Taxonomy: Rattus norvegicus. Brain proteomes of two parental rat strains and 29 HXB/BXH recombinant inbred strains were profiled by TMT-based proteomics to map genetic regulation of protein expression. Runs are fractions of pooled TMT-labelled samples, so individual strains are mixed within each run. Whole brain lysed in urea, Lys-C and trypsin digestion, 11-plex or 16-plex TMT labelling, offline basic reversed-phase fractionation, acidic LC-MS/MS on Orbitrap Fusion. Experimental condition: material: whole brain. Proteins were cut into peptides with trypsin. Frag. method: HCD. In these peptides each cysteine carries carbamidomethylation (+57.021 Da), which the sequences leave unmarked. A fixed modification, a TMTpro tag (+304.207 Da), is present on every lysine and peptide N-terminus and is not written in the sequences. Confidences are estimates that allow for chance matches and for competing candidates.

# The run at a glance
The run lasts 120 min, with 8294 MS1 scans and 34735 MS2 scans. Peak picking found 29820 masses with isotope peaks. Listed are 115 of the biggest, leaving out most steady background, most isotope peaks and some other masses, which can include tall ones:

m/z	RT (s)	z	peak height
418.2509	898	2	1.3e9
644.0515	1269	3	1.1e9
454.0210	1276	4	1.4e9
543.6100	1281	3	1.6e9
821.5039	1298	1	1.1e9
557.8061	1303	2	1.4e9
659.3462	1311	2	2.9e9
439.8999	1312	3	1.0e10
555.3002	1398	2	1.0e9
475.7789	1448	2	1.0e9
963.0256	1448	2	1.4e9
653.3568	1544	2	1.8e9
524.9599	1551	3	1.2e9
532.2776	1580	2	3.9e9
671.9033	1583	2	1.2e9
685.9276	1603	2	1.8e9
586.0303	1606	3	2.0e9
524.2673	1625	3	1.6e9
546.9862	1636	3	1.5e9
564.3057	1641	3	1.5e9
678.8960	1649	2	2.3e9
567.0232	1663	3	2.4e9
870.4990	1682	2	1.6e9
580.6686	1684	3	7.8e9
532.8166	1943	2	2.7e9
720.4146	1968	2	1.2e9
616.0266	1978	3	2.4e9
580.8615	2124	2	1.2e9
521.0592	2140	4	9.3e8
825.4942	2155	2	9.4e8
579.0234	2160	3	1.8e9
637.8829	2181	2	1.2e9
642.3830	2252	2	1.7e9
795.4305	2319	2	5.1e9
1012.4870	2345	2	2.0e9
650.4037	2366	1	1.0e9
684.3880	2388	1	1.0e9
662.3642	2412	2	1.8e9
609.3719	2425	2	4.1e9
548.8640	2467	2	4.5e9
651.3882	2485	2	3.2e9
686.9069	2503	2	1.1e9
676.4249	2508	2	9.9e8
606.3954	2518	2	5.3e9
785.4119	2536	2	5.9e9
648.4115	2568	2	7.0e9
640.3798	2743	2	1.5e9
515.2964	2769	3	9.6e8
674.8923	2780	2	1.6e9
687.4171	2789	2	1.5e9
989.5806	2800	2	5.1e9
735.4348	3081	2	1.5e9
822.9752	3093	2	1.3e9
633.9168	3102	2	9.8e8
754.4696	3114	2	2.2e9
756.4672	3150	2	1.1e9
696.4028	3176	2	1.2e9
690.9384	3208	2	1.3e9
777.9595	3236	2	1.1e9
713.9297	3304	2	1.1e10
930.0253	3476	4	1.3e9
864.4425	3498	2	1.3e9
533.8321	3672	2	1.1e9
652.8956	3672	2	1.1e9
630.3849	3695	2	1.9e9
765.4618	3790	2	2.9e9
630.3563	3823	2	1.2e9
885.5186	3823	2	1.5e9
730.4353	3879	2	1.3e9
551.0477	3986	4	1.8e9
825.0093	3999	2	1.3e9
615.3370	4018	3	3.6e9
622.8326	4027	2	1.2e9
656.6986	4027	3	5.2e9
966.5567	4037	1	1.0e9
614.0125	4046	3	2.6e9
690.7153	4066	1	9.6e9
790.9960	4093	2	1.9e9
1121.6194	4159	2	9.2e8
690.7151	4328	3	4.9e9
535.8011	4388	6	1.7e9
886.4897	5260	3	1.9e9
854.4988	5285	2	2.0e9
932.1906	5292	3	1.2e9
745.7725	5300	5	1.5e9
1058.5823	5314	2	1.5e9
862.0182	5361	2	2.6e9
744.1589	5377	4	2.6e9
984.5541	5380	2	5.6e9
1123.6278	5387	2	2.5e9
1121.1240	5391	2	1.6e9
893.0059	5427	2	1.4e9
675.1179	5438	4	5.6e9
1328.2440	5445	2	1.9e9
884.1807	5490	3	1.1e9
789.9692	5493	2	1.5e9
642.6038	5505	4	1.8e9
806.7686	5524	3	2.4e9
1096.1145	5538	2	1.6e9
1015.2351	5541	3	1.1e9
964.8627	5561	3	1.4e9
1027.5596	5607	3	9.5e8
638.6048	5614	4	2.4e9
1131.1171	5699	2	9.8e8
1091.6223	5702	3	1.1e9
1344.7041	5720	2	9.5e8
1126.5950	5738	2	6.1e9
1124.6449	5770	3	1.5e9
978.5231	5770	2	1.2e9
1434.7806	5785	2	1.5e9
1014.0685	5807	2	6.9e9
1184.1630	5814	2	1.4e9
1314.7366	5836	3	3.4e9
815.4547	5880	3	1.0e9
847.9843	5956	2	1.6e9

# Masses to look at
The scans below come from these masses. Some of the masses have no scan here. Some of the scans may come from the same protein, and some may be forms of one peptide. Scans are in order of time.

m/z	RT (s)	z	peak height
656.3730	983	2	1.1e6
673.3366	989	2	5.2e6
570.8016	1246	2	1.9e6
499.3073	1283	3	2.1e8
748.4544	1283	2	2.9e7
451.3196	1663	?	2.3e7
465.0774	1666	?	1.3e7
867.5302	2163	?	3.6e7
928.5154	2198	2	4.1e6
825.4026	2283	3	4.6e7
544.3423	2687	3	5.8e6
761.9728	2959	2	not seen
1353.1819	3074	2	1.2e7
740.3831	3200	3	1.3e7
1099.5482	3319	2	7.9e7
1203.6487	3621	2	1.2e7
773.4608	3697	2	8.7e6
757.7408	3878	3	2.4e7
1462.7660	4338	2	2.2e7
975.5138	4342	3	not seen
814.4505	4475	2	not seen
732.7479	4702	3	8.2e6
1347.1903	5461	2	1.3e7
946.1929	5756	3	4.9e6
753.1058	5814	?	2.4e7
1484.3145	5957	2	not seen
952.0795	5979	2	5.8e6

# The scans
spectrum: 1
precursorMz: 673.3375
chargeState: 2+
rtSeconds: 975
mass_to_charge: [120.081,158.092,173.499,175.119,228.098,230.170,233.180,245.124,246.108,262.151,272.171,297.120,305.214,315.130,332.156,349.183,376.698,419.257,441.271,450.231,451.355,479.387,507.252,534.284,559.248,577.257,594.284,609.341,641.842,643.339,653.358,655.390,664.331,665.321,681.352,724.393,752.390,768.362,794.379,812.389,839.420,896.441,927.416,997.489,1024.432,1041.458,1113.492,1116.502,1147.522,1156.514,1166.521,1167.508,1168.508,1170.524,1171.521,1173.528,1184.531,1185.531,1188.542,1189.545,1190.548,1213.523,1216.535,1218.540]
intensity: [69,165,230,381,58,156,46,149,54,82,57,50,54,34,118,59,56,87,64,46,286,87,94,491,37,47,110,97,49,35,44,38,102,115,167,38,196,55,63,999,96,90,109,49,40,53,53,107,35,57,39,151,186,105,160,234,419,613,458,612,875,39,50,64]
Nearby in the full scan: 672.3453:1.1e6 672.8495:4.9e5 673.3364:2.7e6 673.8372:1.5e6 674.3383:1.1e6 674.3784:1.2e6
Proposed peptide: NDFASGTSSR
Match confidence: 99%
Identified fragments:
- 812.389: y8
- 534.284: b2
- 175.119: y1
- 752.390: b4
- 681.352: b3
- 158.092: y1-NH3
- 245.124: y2-NH3
- 332.156: y3-NH3
- 665.321: y7
- 594.284: y6
- 927.416: y9
- 664.331: prec-H2O 2+
- 839.420: b5
- 507.252: y5
- 896.441: b6
- 419.257: b1
- 262.151: y2
- 120.081: F immonium
- 794.379: y8-H2O
- 349.183: y3
- 228.098: int SGT-H2O
- 246.108: int SGT
- 305.214: intact tag
- 997.489: b7
- 577.257: y6-NH3
- 450.231: y4
- 653.358: a3
- 724.393: a4

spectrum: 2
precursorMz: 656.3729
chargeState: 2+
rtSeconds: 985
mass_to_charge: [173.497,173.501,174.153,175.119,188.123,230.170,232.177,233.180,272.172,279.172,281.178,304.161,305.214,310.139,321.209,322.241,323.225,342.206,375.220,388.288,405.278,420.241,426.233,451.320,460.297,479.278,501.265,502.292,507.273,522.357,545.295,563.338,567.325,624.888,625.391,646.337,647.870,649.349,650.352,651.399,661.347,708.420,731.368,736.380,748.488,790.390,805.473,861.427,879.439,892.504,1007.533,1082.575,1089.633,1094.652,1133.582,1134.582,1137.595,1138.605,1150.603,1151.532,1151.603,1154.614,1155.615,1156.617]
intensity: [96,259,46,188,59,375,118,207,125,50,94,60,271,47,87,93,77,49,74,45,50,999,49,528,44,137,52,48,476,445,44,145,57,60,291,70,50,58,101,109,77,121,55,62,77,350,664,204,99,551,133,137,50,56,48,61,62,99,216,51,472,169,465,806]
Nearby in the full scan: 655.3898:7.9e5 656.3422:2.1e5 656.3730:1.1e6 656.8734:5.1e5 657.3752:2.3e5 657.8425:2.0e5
Proposed peptide: DSPGEAK
Match confidence: 99%
Identified fragments:
- 420.241: b1
- 805.473: y5
- 892.504: y6
- 451.320: y1
- 507.273: b2
- 522.357: y2
- 790.390: b5
- 305.214: intact tag
- 861.427: b6
- 479.278: a2
- 708.420: y4
- 651.399: y3
- 661.347: b4

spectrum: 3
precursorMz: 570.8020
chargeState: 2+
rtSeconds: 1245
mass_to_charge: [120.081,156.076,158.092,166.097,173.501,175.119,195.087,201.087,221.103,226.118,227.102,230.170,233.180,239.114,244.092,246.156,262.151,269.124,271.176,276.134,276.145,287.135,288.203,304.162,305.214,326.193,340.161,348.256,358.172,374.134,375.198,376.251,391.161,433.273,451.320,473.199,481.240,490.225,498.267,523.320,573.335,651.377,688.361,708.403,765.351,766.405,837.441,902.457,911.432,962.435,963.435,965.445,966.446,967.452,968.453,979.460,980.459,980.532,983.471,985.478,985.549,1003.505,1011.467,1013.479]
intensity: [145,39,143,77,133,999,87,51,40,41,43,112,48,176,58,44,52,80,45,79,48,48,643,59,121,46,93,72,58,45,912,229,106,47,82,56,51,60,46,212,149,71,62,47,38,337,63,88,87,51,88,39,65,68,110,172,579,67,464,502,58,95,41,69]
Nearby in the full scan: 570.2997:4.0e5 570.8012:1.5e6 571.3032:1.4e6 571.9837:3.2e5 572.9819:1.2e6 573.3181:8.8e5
Proposed peptide: AFQDAER
Match confidence: 99%
Identified fragments:
- 175.119: y1
- 375.198: y3
- 766.405: b4
- 376.251: b1
- 523.320: b2
- 120.081: F immonium
- 158.092: y1-NH3
- 305.214: intact tag
- 391.161: int FQD
- 348.256: a1
- 651.377: b3
- 837.441: b5
- 490.225: y4
- 304.162: y2
- 358.172: y3-NH3
- 473.199: y4-NH3
- 287.135: y2-NH3
- 765.351: y6

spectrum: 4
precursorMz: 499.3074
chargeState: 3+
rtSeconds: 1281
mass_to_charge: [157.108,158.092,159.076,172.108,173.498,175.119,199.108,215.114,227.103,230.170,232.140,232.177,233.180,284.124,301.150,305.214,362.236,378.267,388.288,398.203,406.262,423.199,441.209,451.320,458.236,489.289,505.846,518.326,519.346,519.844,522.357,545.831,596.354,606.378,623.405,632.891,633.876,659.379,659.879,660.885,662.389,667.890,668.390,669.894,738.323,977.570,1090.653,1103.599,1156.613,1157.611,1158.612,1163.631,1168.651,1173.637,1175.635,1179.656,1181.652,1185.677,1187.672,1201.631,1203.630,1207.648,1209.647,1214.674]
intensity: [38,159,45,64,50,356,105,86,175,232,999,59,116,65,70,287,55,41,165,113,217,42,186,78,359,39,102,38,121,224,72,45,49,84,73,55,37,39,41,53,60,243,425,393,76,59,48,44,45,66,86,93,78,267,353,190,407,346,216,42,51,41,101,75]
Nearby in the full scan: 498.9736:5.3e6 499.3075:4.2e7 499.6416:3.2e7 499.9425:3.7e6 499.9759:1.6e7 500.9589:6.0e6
Proposed peptide: TISKPEGR
Match confidence: 99%
Identified fragments:
- 232.140: y2
- 458.236: y4
- 175.119: y1
- 305.214: intact tag
- 519.844: b4 2+
- 406.262: b1
- 441.209: y4-NH3
- 158.092: y1-NH3
- 519.346: b2
- 215.114: y2-NH3
- 606.378: b3
- 284.124: int PEG
- 977.570: y6
- 632.891: b6 2+
- 1090.653: y7
- 545.831: y7 2+
- 378.267: a1
- 489.289: y6 2+
- 157.108: y1-H2O

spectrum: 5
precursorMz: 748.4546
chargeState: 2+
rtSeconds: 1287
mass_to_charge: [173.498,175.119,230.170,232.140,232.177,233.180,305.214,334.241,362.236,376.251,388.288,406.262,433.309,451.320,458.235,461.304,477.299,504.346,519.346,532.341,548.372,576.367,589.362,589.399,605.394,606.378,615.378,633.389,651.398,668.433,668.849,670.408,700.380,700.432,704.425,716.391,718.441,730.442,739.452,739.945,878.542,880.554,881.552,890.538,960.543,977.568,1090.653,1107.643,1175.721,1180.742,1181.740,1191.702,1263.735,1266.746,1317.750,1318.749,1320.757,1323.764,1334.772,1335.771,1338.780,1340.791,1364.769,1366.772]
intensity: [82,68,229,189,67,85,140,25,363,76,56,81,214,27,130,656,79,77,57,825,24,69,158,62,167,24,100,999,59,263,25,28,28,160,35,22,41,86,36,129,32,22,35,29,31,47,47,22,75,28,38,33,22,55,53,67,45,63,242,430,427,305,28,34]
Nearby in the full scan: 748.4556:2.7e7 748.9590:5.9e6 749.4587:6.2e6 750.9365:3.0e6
The same neutral mass as scan 4, at another charge and at about the same time. Recurring here: that scan's b1, b2, b3, y1, y2, y4, y6 and y7.
Proposed peptide: TISKPEGR
Match confidence: 90%
Identified fragments:
- 232.140: y2
- 305.214: intact tag
- 458.235: y4
- 739.945: prec-NH3 2+
- 406.262: b1
- 175.119: y1
- 519.346: b2
- 1090.653: y7
- 977.568: y6
- 739.452: prec-H2O 2+
- 960.543: y6-NH3
- 890.538: y5
- 606.378: b3

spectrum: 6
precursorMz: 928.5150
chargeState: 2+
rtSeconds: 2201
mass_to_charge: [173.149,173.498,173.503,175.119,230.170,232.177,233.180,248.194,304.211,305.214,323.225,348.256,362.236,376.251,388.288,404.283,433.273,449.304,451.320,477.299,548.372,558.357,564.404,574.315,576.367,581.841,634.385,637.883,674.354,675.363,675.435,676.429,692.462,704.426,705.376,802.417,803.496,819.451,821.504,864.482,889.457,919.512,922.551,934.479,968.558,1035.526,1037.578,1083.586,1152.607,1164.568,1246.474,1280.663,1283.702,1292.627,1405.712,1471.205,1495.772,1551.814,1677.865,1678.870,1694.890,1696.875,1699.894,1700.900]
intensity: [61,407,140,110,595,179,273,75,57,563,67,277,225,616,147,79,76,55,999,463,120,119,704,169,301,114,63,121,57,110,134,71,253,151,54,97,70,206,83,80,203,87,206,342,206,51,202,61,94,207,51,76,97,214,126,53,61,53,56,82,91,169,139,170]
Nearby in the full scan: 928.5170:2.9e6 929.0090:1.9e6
Proposed peptide: ATVQDDTEQLK
Match confidence: 99%
Identified fragments:
- 451.320: y1
- 564.404: y2
- 376.251: b1
- 305.214: intact tag
- 477.299: b2
- 934.479: b6
- 576.367: b3
- 348.256: a1
- 692.462: y3
- 1292.627: b9
- 1164.568: b8
- 922.551: y5
- 819.451: b5
- 1037.578: y6
- 704.426: b4
- 675.435: y3-NH3
- 1405.712: b10
- 548.372: a3
- 558.357: b3-H2O
- 1152.607: y7
- 919.512: prec-H2O 2+
- 821.504: y4
- 1280.663: y8
- 676.429: a4
- 803.496: y4-H2O
- 449.304: a2
- 1035.526: b7

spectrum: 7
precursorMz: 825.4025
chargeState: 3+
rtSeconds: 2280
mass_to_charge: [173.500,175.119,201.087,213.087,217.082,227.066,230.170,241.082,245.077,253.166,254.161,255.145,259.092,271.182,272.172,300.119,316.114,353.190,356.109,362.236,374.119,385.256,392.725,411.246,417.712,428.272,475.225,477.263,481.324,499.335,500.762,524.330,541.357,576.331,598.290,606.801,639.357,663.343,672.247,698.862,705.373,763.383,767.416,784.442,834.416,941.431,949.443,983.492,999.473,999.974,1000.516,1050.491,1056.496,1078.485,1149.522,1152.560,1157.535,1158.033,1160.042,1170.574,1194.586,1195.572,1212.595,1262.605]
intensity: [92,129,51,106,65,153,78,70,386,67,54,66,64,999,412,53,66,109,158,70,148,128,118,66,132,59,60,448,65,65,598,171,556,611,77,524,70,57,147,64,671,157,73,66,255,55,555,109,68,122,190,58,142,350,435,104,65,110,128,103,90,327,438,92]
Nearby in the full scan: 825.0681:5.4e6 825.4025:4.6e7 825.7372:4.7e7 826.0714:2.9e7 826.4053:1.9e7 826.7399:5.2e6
Proposed peptide: GDVEEDEAIPDSEQDIRPR
Match confidence: 99%
Identified fragments:
- 271.182: y4 2+
- 705.373: b4
- 576.331: b3
- 500.762: y8 2+
- 541.357: y4
- 949.443: b6
- 606.801: y10 2+
- 477.263: b2
- 1212.595: y10
- 1149.522: b8
- 272.172: y2
- 245.077: int ED
- 1078.485: b7
- 1195.572: y10-NH3
- 834.416: b5
- 1000.516: y8
- 524.330: y4-NH3
- 356.109: int EED-H2O
- 763.383: y13 2+
- 227.066: int ED-H2O
- 374.119: int EED
- 672.247: int PDSEQD
- 175.119: y1
- 999.974: y17 2+ 13C
- 392.725: y6 2+
- 983.492: y8-NH3
- 213.087: int PD
- 1262.605: b9
- 1194.586: y10-H2O
- 598.290: y10-NH3 2+
- 767.416: y6-NH3
- 241.082: int EE-H2O
- 639.357: y5-NH3
- 362.236: b1
- 999.473: y17 2+
- 411.246: y3-NH3
- 784.442: y6
- 255.145: y2-NH3
- 316.114: int DEA
- 217.082: int SE
- 698.862: y12 2+
- 259.092: int EE
- 428.272: y3
- 1050.491: a7
- 663.343: y11 2+
- 941.431: y16-NH3 2+
- 254.161: y2-H2O
- 300.119: int PDS
- 201.087: int EA

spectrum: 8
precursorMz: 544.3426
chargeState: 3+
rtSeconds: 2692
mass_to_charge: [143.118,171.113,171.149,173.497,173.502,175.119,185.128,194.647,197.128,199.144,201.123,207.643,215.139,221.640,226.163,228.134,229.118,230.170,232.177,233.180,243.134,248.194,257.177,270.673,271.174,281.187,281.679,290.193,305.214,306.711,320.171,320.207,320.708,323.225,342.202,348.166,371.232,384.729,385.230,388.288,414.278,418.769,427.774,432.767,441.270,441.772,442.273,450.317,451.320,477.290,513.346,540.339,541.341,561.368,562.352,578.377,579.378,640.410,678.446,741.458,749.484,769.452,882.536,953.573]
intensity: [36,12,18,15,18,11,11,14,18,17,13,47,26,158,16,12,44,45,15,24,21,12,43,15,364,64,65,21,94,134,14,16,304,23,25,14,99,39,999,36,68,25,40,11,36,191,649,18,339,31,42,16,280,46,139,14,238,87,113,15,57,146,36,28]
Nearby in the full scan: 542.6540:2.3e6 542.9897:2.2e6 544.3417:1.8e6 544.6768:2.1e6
Proposed peptide: HVVELAVQK
Match confidence: 99%
Identified fragments:
- 385.230: b4 2+
- 442.273: b1
- 271.174: b2 2+
- 451.320: y1
- 320.708: b3 2+
- 541.341: b2
- 579.378: y2
- 441.772: b5 2+
- 221.640: b1 2+
- 769.452: b4
- 562.352: y2-NH3
- 678.446: y3
- 305.214: intact tag
- 640.410: b3
- 414.278: a1
- 281.679: y2-NH3 2+
- 749.484: y4
- 561.368: y2-H2O
- 229.118: int VE
- 513.346: a2
- 441.270: int VVEL
- 143.118: int AV-CO
- 882.536: b5
- 477.290: b6 2+
- 953.573: b6
- 215.139: int EL-CO
- 342.202: int VEL
- 243.134: int EL
- 290.193: y2 2+
- 171.149: int VV-CO
- 199.144: int VV
- 226.163: y1 2+
- 741.458: a4
- 201.123: int VE-CO
- 228.134: int VQ
- 171.113: int AV
- 185.128: int LA
- 432.767: b5-H2O 2+

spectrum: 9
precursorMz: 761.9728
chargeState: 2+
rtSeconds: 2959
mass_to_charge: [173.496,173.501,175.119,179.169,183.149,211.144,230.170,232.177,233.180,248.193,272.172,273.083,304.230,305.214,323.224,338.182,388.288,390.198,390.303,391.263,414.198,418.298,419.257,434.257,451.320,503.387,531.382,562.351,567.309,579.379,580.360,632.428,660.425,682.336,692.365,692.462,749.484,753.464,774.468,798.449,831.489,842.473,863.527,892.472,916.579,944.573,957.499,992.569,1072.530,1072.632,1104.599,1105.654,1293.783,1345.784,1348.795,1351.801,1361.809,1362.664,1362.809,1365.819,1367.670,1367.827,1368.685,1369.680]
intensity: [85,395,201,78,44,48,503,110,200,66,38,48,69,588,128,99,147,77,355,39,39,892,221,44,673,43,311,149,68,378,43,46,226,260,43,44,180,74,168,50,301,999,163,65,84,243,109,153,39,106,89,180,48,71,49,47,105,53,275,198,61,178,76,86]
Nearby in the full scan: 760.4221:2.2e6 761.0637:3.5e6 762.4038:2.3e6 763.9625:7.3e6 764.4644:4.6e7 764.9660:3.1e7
Proposed peptide: IIENGIQK
Match confidence: 99%
Identified fragments:
- 418.298: b1
- 451.320: y1
- 305.214: intact tag
- 579.379: y2
- 390.303: a1
- 531.382: b2
- 831.489: b5
- 944.573: b6
- 660.425: b3
- 749.484: y4
- 1105.654: y7
- 774.468: b4
- 863.527: y5
- 992.569: y6
- 562.351: y2-NH3
- 1072.632: b7
- 916.579: a6
- 753.464: prec-NH3 2+
- 632.428: a3
- 692.462: y3
- 503.387: a2
- 414.198: int IENG

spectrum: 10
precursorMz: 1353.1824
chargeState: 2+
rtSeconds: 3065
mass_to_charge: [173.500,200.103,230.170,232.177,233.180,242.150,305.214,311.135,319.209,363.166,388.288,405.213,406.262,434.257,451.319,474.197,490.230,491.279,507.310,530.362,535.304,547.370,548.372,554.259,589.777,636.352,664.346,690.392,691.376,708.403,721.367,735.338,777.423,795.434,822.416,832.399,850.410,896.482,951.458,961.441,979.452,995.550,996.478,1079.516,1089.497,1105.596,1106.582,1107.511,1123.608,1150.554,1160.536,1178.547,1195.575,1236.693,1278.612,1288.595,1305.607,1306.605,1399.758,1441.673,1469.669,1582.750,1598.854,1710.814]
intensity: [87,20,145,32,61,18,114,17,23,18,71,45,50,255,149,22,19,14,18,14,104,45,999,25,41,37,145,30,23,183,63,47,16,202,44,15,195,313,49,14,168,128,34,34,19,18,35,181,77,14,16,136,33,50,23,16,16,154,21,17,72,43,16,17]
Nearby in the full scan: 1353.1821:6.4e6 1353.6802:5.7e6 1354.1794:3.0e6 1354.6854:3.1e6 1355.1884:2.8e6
Proposed peptide: ETEGEEQAQYLQVTSCPK
Match confidence: 99%
Identified fragments:
- 548.372: y2
- 896.482: y5
- 434.257: b1
- 795.434: y4
- 850.410: b5
- 708.403: y3
- 1107.511: b7
- 979.452: b6
- 1306.605: b9
- 451.319: y1
- 664.346: b3
- 1178.547: b8
- 995.550: y6
- 305.214: intact tag
- 535.304: b2
- 1123.608: y7
- 1469.669: b10
- 721.367: b4
- 1236.693: y8
- 406.262: a1
- 951.458: a6
- 405.213: int QYL
- 822.416: a5
- 1582.750: b11
- 636.352: a3
- 1106.582: y7-NH3
- 1079.516: a7
- 690.392: y3-H2O
- 691.376: y3-NH3
- 1278.612: a9
- 1399.758: y9
- 200.103: int QA
- 1089.497: b7-H2O
- 363.166: int AQY
- 1105.596: y7-H2O
- 242.150: int LQ
- 507.310: a2
- 1710.814: b12
- 1441.673: a10
- 1288.595: b9-H2O
- 1160.536: b8-H2O
- 1598.854: y11
- 777.423: y4-H2O
- 832.399: b5-H2O
- 530.362: y2-H2O
- 1150.554: a8
- 961.441: b6-H2O

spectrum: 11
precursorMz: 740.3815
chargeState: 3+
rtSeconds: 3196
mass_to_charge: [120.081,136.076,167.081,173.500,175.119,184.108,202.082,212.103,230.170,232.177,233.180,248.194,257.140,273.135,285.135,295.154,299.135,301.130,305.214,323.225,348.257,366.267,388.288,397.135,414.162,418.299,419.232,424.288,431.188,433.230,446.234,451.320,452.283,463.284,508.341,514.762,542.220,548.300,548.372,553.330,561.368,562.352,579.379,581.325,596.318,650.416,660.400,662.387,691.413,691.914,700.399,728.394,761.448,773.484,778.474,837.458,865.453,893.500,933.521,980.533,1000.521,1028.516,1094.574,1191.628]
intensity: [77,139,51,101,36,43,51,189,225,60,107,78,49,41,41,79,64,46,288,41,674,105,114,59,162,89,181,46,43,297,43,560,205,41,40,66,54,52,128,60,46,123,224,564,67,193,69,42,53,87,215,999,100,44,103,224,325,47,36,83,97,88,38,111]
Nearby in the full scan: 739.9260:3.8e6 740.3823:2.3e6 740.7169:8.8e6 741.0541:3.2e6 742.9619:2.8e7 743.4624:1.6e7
Proposed peptide: FEFHYPNSDQAQK
Match confidence: 99%
Identified fragments:
- 728.394: b3
- 581.325: b2
- 451.320: y1
- 865.453: b4
- 433.230: b4 2+
- 305.214: intact tag
- 579.379: y2
- 837.458: a4
- 700.399: a3
- 452.283: b1
- 650.416: y3
- 212.103: int PN
- 414.162: int PNSD
- 136.076: Y immonium
- 562.352: y2-NH3
- 1191.628: y8
- 778.474: y4
- 761.448: y4-NH3
- 1000.521: a5
- 1028.516: b5
- 980.533: y6
- 120.081: F immonium
- 596.318: y8 2+
- 514.762: b5 2+
- 299.135: int PNS
- 553.330: a2
- 542.220: int PNSDQ
- 202.082: int NS
- 257.140: int FH-CO
- 893.500: y5
- 424.288: a1
- 301.130: int HY
- 561.368: y2-H2O
- 184.108: int PN-CO
- 285.135: int FH
- 273.135: int HY-CO
- 1094.574: y7

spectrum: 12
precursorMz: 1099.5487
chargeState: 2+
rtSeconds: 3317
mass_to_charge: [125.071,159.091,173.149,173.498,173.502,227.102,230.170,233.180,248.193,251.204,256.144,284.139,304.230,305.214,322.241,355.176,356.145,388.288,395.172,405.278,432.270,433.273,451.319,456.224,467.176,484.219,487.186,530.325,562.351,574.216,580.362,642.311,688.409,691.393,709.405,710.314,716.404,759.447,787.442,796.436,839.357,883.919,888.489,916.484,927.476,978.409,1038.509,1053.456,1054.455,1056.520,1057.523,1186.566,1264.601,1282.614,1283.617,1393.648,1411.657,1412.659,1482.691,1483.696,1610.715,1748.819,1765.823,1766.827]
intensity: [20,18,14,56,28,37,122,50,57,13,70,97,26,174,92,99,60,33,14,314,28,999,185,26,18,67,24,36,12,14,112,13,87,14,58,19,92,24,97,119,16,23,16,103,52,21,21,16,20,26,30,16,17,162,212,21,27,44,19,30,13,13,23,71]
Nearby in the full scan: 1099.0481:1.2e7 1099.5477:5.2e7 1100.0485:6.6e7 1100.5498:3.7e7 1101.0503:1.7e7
Proposed peptide: QPWAEPEEMSEEK
Match confidence: 99%
Identified fragments:
- 433.273: b1
- 405.278: a1
- 1283.617: y8 13C
- 451.319: y1
- 305.214: intact tag
- 1282.614: y8
- 796.436: y4
- 580.362: y2
- 916.484: b5
- 355.176: int PWA
- 284.139: int PW
- 787.442: b4
- 716.404: b3
- 688.409: a3
- 256.144: int PW-CO
- 484.219: int PWAE
- 356.145: int EPE
- 709.405: y3
- 927.476: y5
- 1412.659: y9 13C
- 227.102: int EP
- 530.325: b2
- 1057.523: y6 13C
- 1483.696: y10 13C
- 1411.657: y9
- 1056.520: y6
- 759.447: a4
- 487.186: int PEEM
- 1765.823: y12
- 1393.648: y9-H2O
- 1038.509: y6-H2O
- 710.314: int PWAEPE
- 1482.691: y10
- 159.091: W immonium
- 1264.601: y8-H2O
- 888.489: a5
- 691.393: y3-H2O
- 574.216: int PEEMS
- 562.351: y2-H2O

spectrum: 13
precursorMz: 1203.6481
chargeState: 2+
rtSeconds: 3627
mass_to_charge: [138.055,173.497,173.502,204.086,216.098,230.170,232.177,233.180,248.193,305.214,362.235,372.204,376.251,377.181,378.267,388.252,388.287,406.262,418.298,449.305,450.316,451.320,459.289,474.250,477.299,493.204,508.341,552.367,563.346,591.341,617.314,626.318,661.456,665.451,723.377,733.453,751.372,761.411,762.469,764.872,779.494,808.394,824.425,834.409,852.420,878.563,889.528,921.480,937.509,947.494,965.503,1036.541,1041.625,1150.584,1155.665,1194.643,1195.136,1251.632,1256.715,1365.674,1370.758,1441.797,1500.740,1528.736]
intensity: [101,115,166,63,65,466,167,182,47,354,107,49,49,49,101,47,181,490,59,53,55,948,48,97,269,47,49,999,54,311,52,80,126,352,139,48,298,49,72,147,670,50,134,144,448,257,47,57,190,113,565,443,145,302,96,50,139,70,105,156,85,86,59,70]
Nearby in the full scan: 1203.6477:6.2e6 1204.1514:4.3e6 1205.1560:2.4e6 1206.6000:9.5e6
Proposed peptide: TANCTLANTNYVNITK
Match confidence: 99%
Identified fragments:
- 552.367: y2
- 451.320: y1
- 779.494: y4
- 965.503: b6
- 406.262: b1
- 852.420: b5
- 1036.541: b7
- 305.214: intact tag
- 665.451: y3
- 591.341: b3
- 1150.584: b8
- 751.372: b4
- 477.299: b2
- 878.563: y5
- 937.509: a6
- 1365.674: b10
- 1041.625: y6
- 834.409: b5-H2O
- 723.377: a4
- 1195.136: prec-NH3 2+
- 824.425: a5
- 947.494: b6-H2O
- 1256.715: y8
- 378.267: a1
- 1155.665: y7
- 1441.797: y10
- 1370.758: y9
- 762.469: y4-NH3
- 1251.632: b9
- 1528.736: b11
- 216.098: int NT
- 1500.740: a11
- 563.346: a3
- 449.305: a2
- 1194.643: prec-H2O 2+
- 377.181: int NYV
- 459.289: b2-H2O
- 493.204: int NTNY

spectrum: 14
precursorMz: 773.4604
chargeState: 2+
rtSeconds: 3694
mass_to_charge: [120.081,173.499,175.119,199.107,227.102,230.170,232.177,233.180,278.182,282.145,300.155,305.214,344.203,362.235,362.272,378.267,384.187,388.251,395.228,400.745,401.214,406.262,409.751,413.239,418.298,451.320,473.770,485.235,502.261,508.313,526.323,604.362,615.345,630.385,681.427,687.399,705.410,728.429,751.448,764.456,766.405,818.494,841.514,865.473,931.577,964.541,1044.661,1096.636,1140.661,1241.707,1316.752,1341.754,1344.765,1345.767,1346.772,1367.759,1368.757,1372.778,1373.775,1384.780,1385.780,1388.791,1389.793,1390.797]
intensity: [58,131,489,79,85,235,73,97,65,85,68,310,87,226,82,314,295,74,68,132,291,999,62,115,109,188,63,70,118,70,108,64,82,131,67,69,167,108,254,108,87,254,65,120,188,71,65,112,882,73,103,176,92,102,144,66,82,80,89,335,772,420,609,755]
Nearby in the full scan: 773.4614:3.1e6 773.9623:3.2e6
Proposed peptide: TPTTILLTPER
Match confidence: 99%
Identified fragments:
- 406.262: b1
- 1140.661: y10
- 175.119: y1
- 378.267: a1
- 305.214: intact tag
- 384.187: y3-NH3
- 401.214: y3
- 818.494: b5
- 931.577: b6
- 705.410: b4
- 502.261: y4
- 413.239: int PTTI
- 526.323: int PTTIL
- 764.456: prec-H2O 2+
- 728.429: y6
- 282.145: int PTT-H2O
- 615.345: y5
- 485.235: y4-NH3
- 687.399: b4-H2O
- 300.155: int PTT
- 841.514: y7
- 1044.661: b7
- 604.362: b3

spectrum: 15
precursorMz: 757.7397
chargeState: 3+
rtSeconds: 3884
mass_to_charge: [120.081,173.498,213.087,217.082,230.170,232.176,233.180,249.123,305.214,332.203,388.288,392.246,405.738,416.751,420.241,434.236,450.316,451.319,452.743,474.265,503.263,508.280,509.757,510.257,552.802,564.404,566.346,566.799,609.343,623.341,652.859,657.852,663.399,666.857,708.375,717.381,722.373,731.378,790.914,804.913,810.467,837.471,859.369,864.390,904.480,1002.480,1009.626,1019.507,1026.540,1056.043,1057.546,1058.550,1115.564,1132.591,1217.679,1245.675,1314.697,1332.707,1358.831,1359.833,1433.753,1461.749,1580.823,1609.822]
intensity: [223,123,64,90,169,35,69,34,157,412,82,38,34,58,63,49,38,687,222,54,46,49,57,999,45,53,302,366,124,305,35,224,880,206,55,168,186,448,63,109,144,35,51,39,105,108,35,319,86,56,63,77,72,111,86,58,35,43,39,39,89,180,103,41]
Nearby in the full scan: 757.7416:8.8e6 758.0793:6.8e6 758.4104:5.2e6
Proposed peptide: DRVNDDLISEFPDK
Match confidence: 99%
Identified fragments:
- 510.257: b6 2+
- 663.399: y3
- 451.319: y1
- 731.378: b10 2+
- 332.203: y3 2+
- 566.799: b7 2+
- 1019.507: b6
- 623.341: b8 2+
- 566.346: y2
- 657.852: b9-H2O 2+
- 120.081: F immonium
- 452.743: b5 2+
- 666.857: b9 2+
- 722.373: b10-H2O 2+
- 1461.749: b10
- 305.214: intact tag
- 810.467: y4
- 1132.591: b7
- 804.913: b11 2+
- 1002.480: b6-NH3
- 904.480: b5
- 217.082: int SE
- 1433.753: a10
- 1217.679: a8
- 1026.540: y6
- 1115.564: b7-NH3
- 213.087: int PD
- 420.241: b1
- 1245.675: b8
- 1332.707: b9
- 392.246: a1
- 1314.697: b9-H2O
- 405.738: y4 2+

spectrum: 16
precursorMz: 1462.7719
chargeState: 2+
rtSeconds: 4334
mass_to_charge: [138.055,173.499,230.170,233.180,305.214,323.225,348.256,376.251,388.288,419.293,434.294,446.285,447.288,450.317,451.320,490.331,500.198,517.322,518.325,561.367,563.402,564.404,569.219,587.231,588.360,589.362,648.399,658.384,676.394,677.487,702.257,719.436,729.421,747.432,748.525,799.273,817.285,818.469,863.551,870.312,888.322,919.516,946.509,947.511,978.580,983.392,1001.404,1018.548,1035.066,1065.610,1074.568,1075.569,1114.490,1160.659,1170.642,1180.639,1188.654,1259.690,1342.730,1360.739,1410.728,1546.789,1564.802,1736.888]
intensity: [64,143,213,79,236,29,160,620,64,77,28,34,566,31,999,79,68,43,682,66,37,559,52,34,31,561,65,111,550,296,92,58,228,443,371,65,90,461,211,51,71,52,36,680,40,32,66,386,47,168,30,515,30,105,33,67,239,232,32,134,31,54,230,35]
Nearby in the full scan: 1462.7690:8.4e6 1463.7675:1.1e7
Proposed peptide: AAAASAAEAGIATPGTEDSDDALLK
Match confidence: 99%
Identified fragments:
- 451.320: y1
- 518.325: b3
- 947.511: b8
- 376.251: b1
- 447.288: b2
- 589.362: b4
- 564.404: y2
- 676.394: b5
- 1075.569: b10
- 818.469: b7
- 747.432: b6
- 1018.548: b9
- 748.525: y4
- 677.487: y3
- 1188.654: b11
- 305.214: intact tag
- 1259.690: b12
- 1564.802: y12
- 729.421: b6-H2O
- 863.551: y5
- 1065.610: y7
- 348.256: a1
- 1360.739: b13
- 658.384: b5-H2O
- 1160.659: a11
- 490.331: a3
- 419.293: a2
- 500.198: int PGTED
- 1180.639: y8
- 561.367: a4
- 648.399: a5
- 719.436: a6
- 1546.789: y12-H2O
- 919.516: a8
- 978.580: y6
- 1736.888: y14
- 587.231: int PGTEDS
- 1170.642: b11-H2O
- 1342.730: b13-H2O
- 1410.728: y10
- 434.294: y1-NH3

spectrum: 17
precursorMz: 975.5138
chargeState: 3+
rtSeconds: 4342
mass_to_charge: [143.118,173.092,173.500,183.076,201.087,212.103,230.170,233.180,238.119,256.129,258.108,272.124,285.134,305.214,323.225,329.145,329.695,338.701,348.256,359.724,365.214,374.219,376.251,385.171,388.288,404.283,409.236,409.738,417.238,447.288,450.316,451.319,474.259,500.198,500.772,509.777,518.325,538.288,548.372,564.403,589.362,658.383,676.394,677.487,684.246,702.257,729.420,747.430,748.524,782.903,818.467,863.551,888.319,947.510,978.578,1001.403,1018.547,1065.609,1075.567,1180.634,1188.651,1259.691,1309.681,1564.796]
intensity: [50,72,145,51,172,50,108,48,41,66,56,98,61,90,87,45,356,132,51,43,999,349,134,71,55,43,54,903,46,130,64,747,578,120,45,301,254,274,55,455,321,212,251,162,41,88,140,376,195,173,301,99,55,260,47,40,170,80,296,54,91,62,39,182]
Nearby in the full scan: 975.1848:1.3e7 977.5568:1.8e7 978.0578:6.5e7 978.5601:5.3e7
The same neutral mass as scan 16, in a different charge state and at about the same time. Shared peaks include that scan's y2, y3, y4, y5, y6, y7, y8 and y12.
Proposed peptide: AAAASAAEAGIATPGTEDSDDALLK
Match confidence: 99%
Identified fragments:
- 451.319: y1
- 564.403: y2
- 747.430: b6
- 589.362: b4
- 818.467: b7
- 1075.567: b10
- 947.510: b8
- 518.325: b3
- 676.394: b5
- 658.383: b5-H2O
- 748.524: y4
- 1564.796: y12
- 782.903: y12 2+
- 201.087: int AE
- 1018.547: b9
- 677.487: y3
- 729.420: b6-H2O
- 376.251: b1
- 447.288: b2
- 500.198: int PGTED
- 863.551: y5
- 272.124: int AAE
- 1188.651: b11
- 305.214: intact tag
- 1065.609: y7
- 173.092: int AT
- 385.171: int PGTE
- 256.129: int TPG
- 1259.691: b12
- 258.108: int EAG
- 1180.634: y8
- 348.256: a1
- 183.076: int AE-H2O
- 978.578: y6
- 329.145: int AEAG
- 238.119: int TPG-H2O
- 1309.681: y9

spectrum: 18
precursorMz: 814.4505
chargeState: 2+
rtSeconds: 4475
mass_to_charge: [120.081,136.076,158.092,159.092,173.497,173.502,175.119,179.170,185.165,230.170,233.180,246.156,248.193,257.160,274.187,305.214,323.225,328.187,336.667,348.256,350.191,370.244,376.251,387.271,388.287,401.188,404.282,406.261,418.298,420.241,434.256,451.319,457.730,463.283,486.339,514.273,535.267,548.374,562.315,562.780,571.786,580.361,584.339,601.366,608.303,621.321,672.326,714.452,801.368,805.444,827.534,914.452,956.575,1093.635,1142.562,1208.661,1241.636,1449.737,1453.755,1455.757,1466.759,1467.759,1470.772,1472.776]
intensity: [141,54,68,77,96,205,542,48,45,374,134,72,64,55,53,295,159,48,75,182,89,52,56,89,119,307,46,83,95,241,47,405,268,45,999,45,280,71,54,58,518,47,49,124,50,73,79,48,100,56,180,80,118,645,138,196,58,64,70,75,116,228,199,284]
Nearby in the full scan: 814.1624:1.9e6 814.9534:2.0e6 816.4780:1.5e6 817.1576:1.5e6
Proposed peptide: DDHELIDVLVR
Match confidence: 99%
Identified fragments:
- 486.339: y4
- 1093.635: y9
- 175.119: y1
- 571.786: b7 2+
- 305.214: intact tag
- 535.267: b2
- 457.730: b5 2+
- 420.241: b1
- 1208.661: y10
- 827.534: y7
- 1142.562: b7
- 601.366: y5
- 956.575: y8
- 801.368: b4
- 387.271: y3
- 914.452: b5
- 672.326: b3
- 621.321: b8 2+
- 158.092: y1-NH3
- 562.780: b7-H2O 2+
- 1241.636: b8
- 805.444: prec-H2O 2+
- 257.160: y2-NH3
- 274.187: y2
- 370.244: y3-NH3
- 584.339: y5-NH3
- 328.187: int IDV
- 714.452: y6
- 514.273: b6 2+

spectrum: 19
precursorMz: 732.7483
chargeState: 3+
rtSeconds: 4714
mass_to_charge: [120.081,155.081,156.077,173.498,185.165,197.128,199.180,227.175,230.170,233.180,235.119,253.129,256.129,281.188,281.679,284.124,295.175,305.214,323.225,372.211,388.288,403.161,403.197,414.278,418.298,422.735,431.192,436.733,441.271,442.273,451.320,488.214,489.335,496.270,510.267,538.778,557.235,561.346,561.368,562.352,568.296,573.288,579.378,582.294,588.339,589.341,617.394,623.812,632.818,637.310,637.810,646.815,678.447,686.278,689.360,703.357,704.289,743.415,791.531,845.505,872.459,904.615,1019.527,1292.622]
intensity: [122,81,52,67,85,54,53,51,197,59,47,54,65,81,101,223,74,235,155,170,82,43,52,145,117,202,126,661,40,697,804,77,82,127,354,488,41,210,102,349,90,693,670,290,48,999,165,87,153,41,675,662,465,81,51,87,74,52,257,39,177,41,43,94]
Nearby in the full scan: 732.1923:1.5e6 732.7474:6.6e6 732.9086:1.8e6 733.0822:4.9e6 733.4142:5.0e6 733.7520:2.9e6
Proposed peptide: HFPGEFGSEILVQK
Match confidence: 99%
Identified fragments:
- 589.341: b2
- 451.320: y1
- 442.273: b1
- 573.288: b8-H2O 2+
- 637.810: b9-H2O 2+
- 579.378: y2
- 646.815: b9 2+
- 436.733: b5 2+
- 538.778: b7 2+
- 678.447: y3
- 510.267: b6 2+
- 562.352: y2-NH3
- 582.294: b8 2+
- 791.531: y4
- 305.214: intact tag
- 284.124: int PGE
- 561.346: a2
- 872.459: b5
- 372.211: b4 2+
- 414.278: a1
- 431.192: int FPGE
- 120.081: F immonium
- 561.368: y2-H2O
- 281.679: y2-NH3 2+
- 1292.622: b9
- 703.357: b10 2+
- 155.081: int PG
- 488.214: int PGEFG
- 295.175: b2 2+
- 199.180: int IL-CO
- 743.415: b4
- 227.175: int IL
- 1019.527: b6
- 904.615: y5

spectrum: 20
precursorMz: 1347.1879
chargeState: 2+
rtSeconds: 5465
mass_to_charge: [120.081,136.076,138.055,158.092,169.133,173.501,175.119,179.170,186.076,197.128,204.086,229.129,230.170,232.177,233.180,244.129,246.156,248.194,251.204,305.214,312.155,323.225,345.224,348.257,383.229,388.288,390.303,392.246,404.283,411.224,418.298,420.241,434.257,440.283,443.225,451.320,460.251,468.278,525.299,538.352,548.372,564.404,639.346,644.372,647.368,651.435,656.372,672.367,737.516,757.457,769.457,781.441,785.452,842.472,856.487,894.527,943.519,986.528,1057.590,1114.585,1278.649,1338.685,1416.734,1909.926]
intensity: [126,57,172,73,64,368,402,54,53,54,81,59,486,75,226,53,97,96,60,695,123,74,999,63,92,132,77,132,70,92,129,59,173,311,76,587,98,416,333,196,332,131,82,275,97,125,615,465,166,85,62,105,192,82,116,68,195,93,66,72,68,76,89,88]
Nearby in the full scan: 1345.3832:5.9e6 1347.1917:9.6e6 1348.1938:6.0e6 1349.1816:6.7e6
Proposed peptide: YGFLGGSQYSGSLESSIPVDVAR
Match confidence: 99%
Identified fragments:
- 345.224: y3
- 305.214: intact tag
- 656.372: y6
- 672.367: b3
- 468.278: b1
- 175.119: y1
- 525.299: b2
- 440.283: a1
- 644.372: a3
- 943.519: y9
- 785.452: b4
- 120.081: F immonium
- 312.155: int PVD
- 856.487: y8
- 460.251: y4
- 246.156: y2
- 986.528: b7
- 411.224: int PVDV
- 1416.734: y14
- 757.457: a4
- 639.346: y6-NH3
- 842.472: b5
- 443.225: y4-NH3
- 1338.685: prec-NH3 2+
- 158.092: y1-NH3
- 1114.585: b8
- 169.133: int PV-CO
- 769.457: y7
- 229.129: y2-NH3
- 136.076: Y immonium
- 197.128: int PV

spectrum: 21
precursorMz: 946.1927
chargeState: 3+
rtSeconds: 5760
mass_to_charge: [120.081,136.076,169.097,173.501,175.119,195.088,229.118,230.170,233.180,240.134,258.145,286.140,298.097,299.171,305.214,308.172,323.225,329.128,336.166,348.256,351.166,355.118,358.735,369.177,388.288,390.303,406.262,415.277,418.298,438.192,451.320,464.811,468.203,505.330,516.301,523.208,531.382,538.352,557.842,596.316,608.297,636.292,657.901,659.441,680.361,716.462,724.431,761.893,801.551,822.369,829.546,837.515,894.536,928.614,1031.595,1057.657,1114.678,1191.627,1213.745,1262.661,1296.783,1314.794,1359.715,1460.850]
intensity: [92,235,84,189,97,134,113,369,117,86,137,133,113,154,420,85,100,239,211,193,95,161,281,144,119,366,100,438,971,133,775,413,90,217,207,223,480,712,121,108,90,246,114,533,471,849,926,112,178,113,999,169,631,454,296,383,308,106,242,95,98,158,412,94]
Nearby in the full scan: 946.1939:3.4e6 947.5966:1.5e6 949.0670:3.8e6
Proposed peptide: ILQGLVEGVTYPACHGIWSK
Match confidence: 99%
Identified fragments:
- 829.546: b5
- 418.298: b1
- 724.431: y3
- 716.462: b4
- 451.320: y1
- 538.352: y2
- 894.536: y5
- 659.441: b3
- 531.382: b2
- 680.361: y9 2+
- 928.614: b6
- 305.214: intact tag
- 1359.715: y9
- 1057.657: b7
- 390.303: a1
- 1114.678: b8
- 1031.595: y6
- 636.292: int PACHGI
- 1213.745: b9
- 329.128: int PAC
- 136.076: Y immonium
- 523.208: int PACHG
- 516.301: y6 2+
- 801.551: a5
- 837.515: y4
- 355.118: int CHG
- 1314.794: b10
- 299.171: int LQG
- 258.145: int GVT
- 195.088: int HG
- 286.140: int VEG
- 298.097: int CH
- 229.118: int VE
- 761.893: y10 2+
- 596.316: y7 2+
- 1191.627: y7
- 1296.783: b10-H2O
- 1262.661: y8
- 468.203: int CHGI
- 240.134: int GVT-H2O
- 308.172: int HGI
- 169.097: int PA

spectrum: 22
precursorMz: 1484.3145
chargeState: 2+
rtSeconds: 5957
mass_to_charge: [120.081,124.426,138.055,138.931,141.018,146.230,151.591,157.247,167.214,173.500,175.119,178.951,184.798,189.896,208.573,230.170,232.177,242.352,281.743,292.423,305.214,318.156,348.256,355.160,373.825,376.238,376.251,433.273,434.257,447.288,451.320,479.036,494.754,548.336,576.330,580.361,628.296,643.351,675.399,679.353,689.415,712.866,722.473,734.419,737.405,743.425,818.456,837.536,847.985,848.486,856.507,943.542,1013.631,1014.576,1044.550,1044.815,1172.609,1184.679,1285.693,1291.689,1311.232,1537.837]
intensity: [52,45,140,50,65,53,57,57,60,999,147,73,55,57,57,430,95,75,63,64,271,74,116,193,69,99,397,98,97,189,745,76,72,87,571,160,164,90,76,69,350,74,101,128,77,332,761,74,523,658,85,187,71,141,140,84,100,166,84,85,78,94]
Proposed peptide: AAELEPEQLLAWQGLASLYEK
Match confidence: 99%
Identified fragments:
- 818.456: b5
- 451.320: y1
- 576.330: b3
- 376.251: b1
- 689.415: b4
- 743.425: y3
- 305.214: intact tag
- 355.160: int PEQ
- 447.288: b2
- 943.542: y5
- 1184.679: y8
- 580.361: y2
- 1014.576: y6
- 1044.550: b7
- 348.256: a1
- 1172.609: b8
- 548.336: a3
- 856.507: y4
- 1285.693: b9

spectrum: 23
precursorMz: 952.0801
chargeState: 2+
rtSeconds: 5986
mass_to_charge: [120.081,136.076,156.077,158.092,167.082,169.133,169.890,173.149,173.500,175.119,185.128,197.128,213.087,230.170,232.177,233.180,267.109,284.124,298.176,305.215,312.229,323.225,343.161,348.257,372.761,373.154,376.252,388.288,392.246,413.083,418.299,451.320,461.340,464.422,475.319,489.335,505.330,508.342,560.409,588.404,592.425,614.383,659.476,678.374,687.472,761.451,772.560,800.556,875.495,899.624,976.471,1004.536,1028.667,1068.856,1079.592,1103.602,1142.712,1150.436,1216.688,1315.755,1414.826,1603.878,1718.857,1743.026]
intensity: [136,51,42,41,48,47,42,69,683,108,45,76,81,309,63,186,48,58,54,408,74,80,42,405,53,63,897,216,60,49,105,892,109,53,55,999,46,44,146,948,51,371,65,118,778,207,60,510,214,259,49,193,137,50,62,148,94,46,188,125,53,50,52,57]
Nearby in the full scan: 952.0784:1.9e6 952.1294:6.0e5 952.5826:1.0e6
Proposed peptide: ALVVLVENFYK
Match confidence: 99%
Identified fragments:
- 489.335: b2
- 588.404: b3
- 376.252: b1
- 451.320: y1
- 687.472: b4
- 800.556: b5
- 305.215: intact tag
- 348.257: a1
- 614.383: y2
- 899.624: b6
- 875.495: y4
- 761.451: y3
- 1004.536: y5
- 1216.688: y7
- 1103.602: y6
- 560.409: a3
- 1028.667: b7
- 120.081: F immonium
- 1315.755: y8
- 461.340: a2
- 1142.712: b8
- 312.229: int LVV
- 659.476: a4
- 772.560: a5
- 1414.826: y9
- 136.076: Y immonium
- 343.161: int VEN

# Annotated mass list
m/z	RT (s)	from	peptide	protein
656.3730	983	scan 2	DSPGEAK	Nefh
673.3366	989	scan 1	NDFASGTSSR	Gpd2
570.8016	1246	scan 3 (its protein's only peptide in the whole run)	AFQDAER	RIKEN cDNA D430041D05 gene like (A0A8I6GJS5) (rests on one peptide)
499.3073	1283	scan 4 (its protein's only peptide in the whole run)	TISKPEGR	Ig gamma-1 chain C region (P20759) (rests on one peptide)
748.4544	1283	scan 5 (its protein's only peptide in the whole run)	TISKPEGR	Ig gamma-1 chain C region (P20759) (rests on one peptide)
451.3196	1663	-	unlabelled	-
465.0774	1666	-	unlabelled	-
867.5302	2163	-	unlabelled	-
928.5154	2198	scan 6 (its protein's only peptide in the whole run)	ATVQDDTEQLK	Adnp (rests on one peptide)
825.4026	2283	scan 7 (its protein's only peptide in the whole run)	GDVEEDEAIPDSEQDIRPR	Tnpo1 (rests on one peptide)
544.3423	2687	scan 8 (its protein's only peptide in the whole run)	HVVELAVQK	Ranbp6 (rests on one peptide)
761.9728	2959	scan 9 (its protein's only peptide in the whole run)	IIENGIQK	Mgrn1 (rests on one peptide)
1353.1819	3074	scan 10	ETEGEEQAQYLQVTSCPK	Kcna2
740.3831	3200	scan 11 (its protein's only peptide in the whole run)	FEFHYPNSDQAQK	Cc2d1b (rests on one peptide)
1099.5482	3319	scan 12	QPWAEPEEMSEEK	Slc17a7
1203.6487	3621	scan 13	TANCTLANTNYVNITK	Kcna2
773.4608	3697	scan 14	TPTTILLTPER	Hspa12a
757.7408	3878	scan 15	DRVNDDLISEFPDK	Dlg1
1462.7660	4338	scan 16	AAAASAAEAGIATPGTEDSDDALLK	a variant or close relative of Psmd4
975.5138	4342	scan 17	AAAASAAEAGIATPGTEDSDDALLK	a variant or close relative of Psmd4
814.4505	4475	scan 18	DDHELIDVLVR	Skic3
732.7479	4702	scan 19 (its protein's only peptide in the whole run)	HFPGEFGSEILVQK	Vcpip1 (rests on one peptide)
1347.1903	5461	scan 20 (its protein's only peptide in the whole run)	YGFLGGSQYSGSLESSIPVDVAR	Tbc1d10b (rests on one peptide)
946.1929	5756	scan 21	ILQGLVEGVTYPACHGIWSK	Slc17a7 (or a close relative)
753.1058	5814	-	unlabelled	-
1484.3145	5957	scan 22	AAELEPEQLLAWQGLASLYEK	Skic3
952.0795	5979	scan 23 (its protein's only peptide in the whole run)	ALVVLVENFYK	S100a16 (rests on one peptide)

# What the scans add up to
- Scans 10 and 13: 2 peptides of Potassium voltage-gated channel subfamily A member 2 (Kcna2, P63142). These scans cover residues 420-437 and 479-494 of its 499 residues.
- Scans 12 and 21: 2 peptides of Vesicular glutamate transporter 1 (Slc17a7, Q62634). These scans cover residues 177-196 and 495-507 of its 560 residues. 1 of the peptides could also come from a close relative.
- Scans 18 and 22: 2 peptides of SKI3 subunit of superkiller complex (Skic3, D3ZL50). These scans cover residues 66-86 and 1533-1543 of its 1563 residues.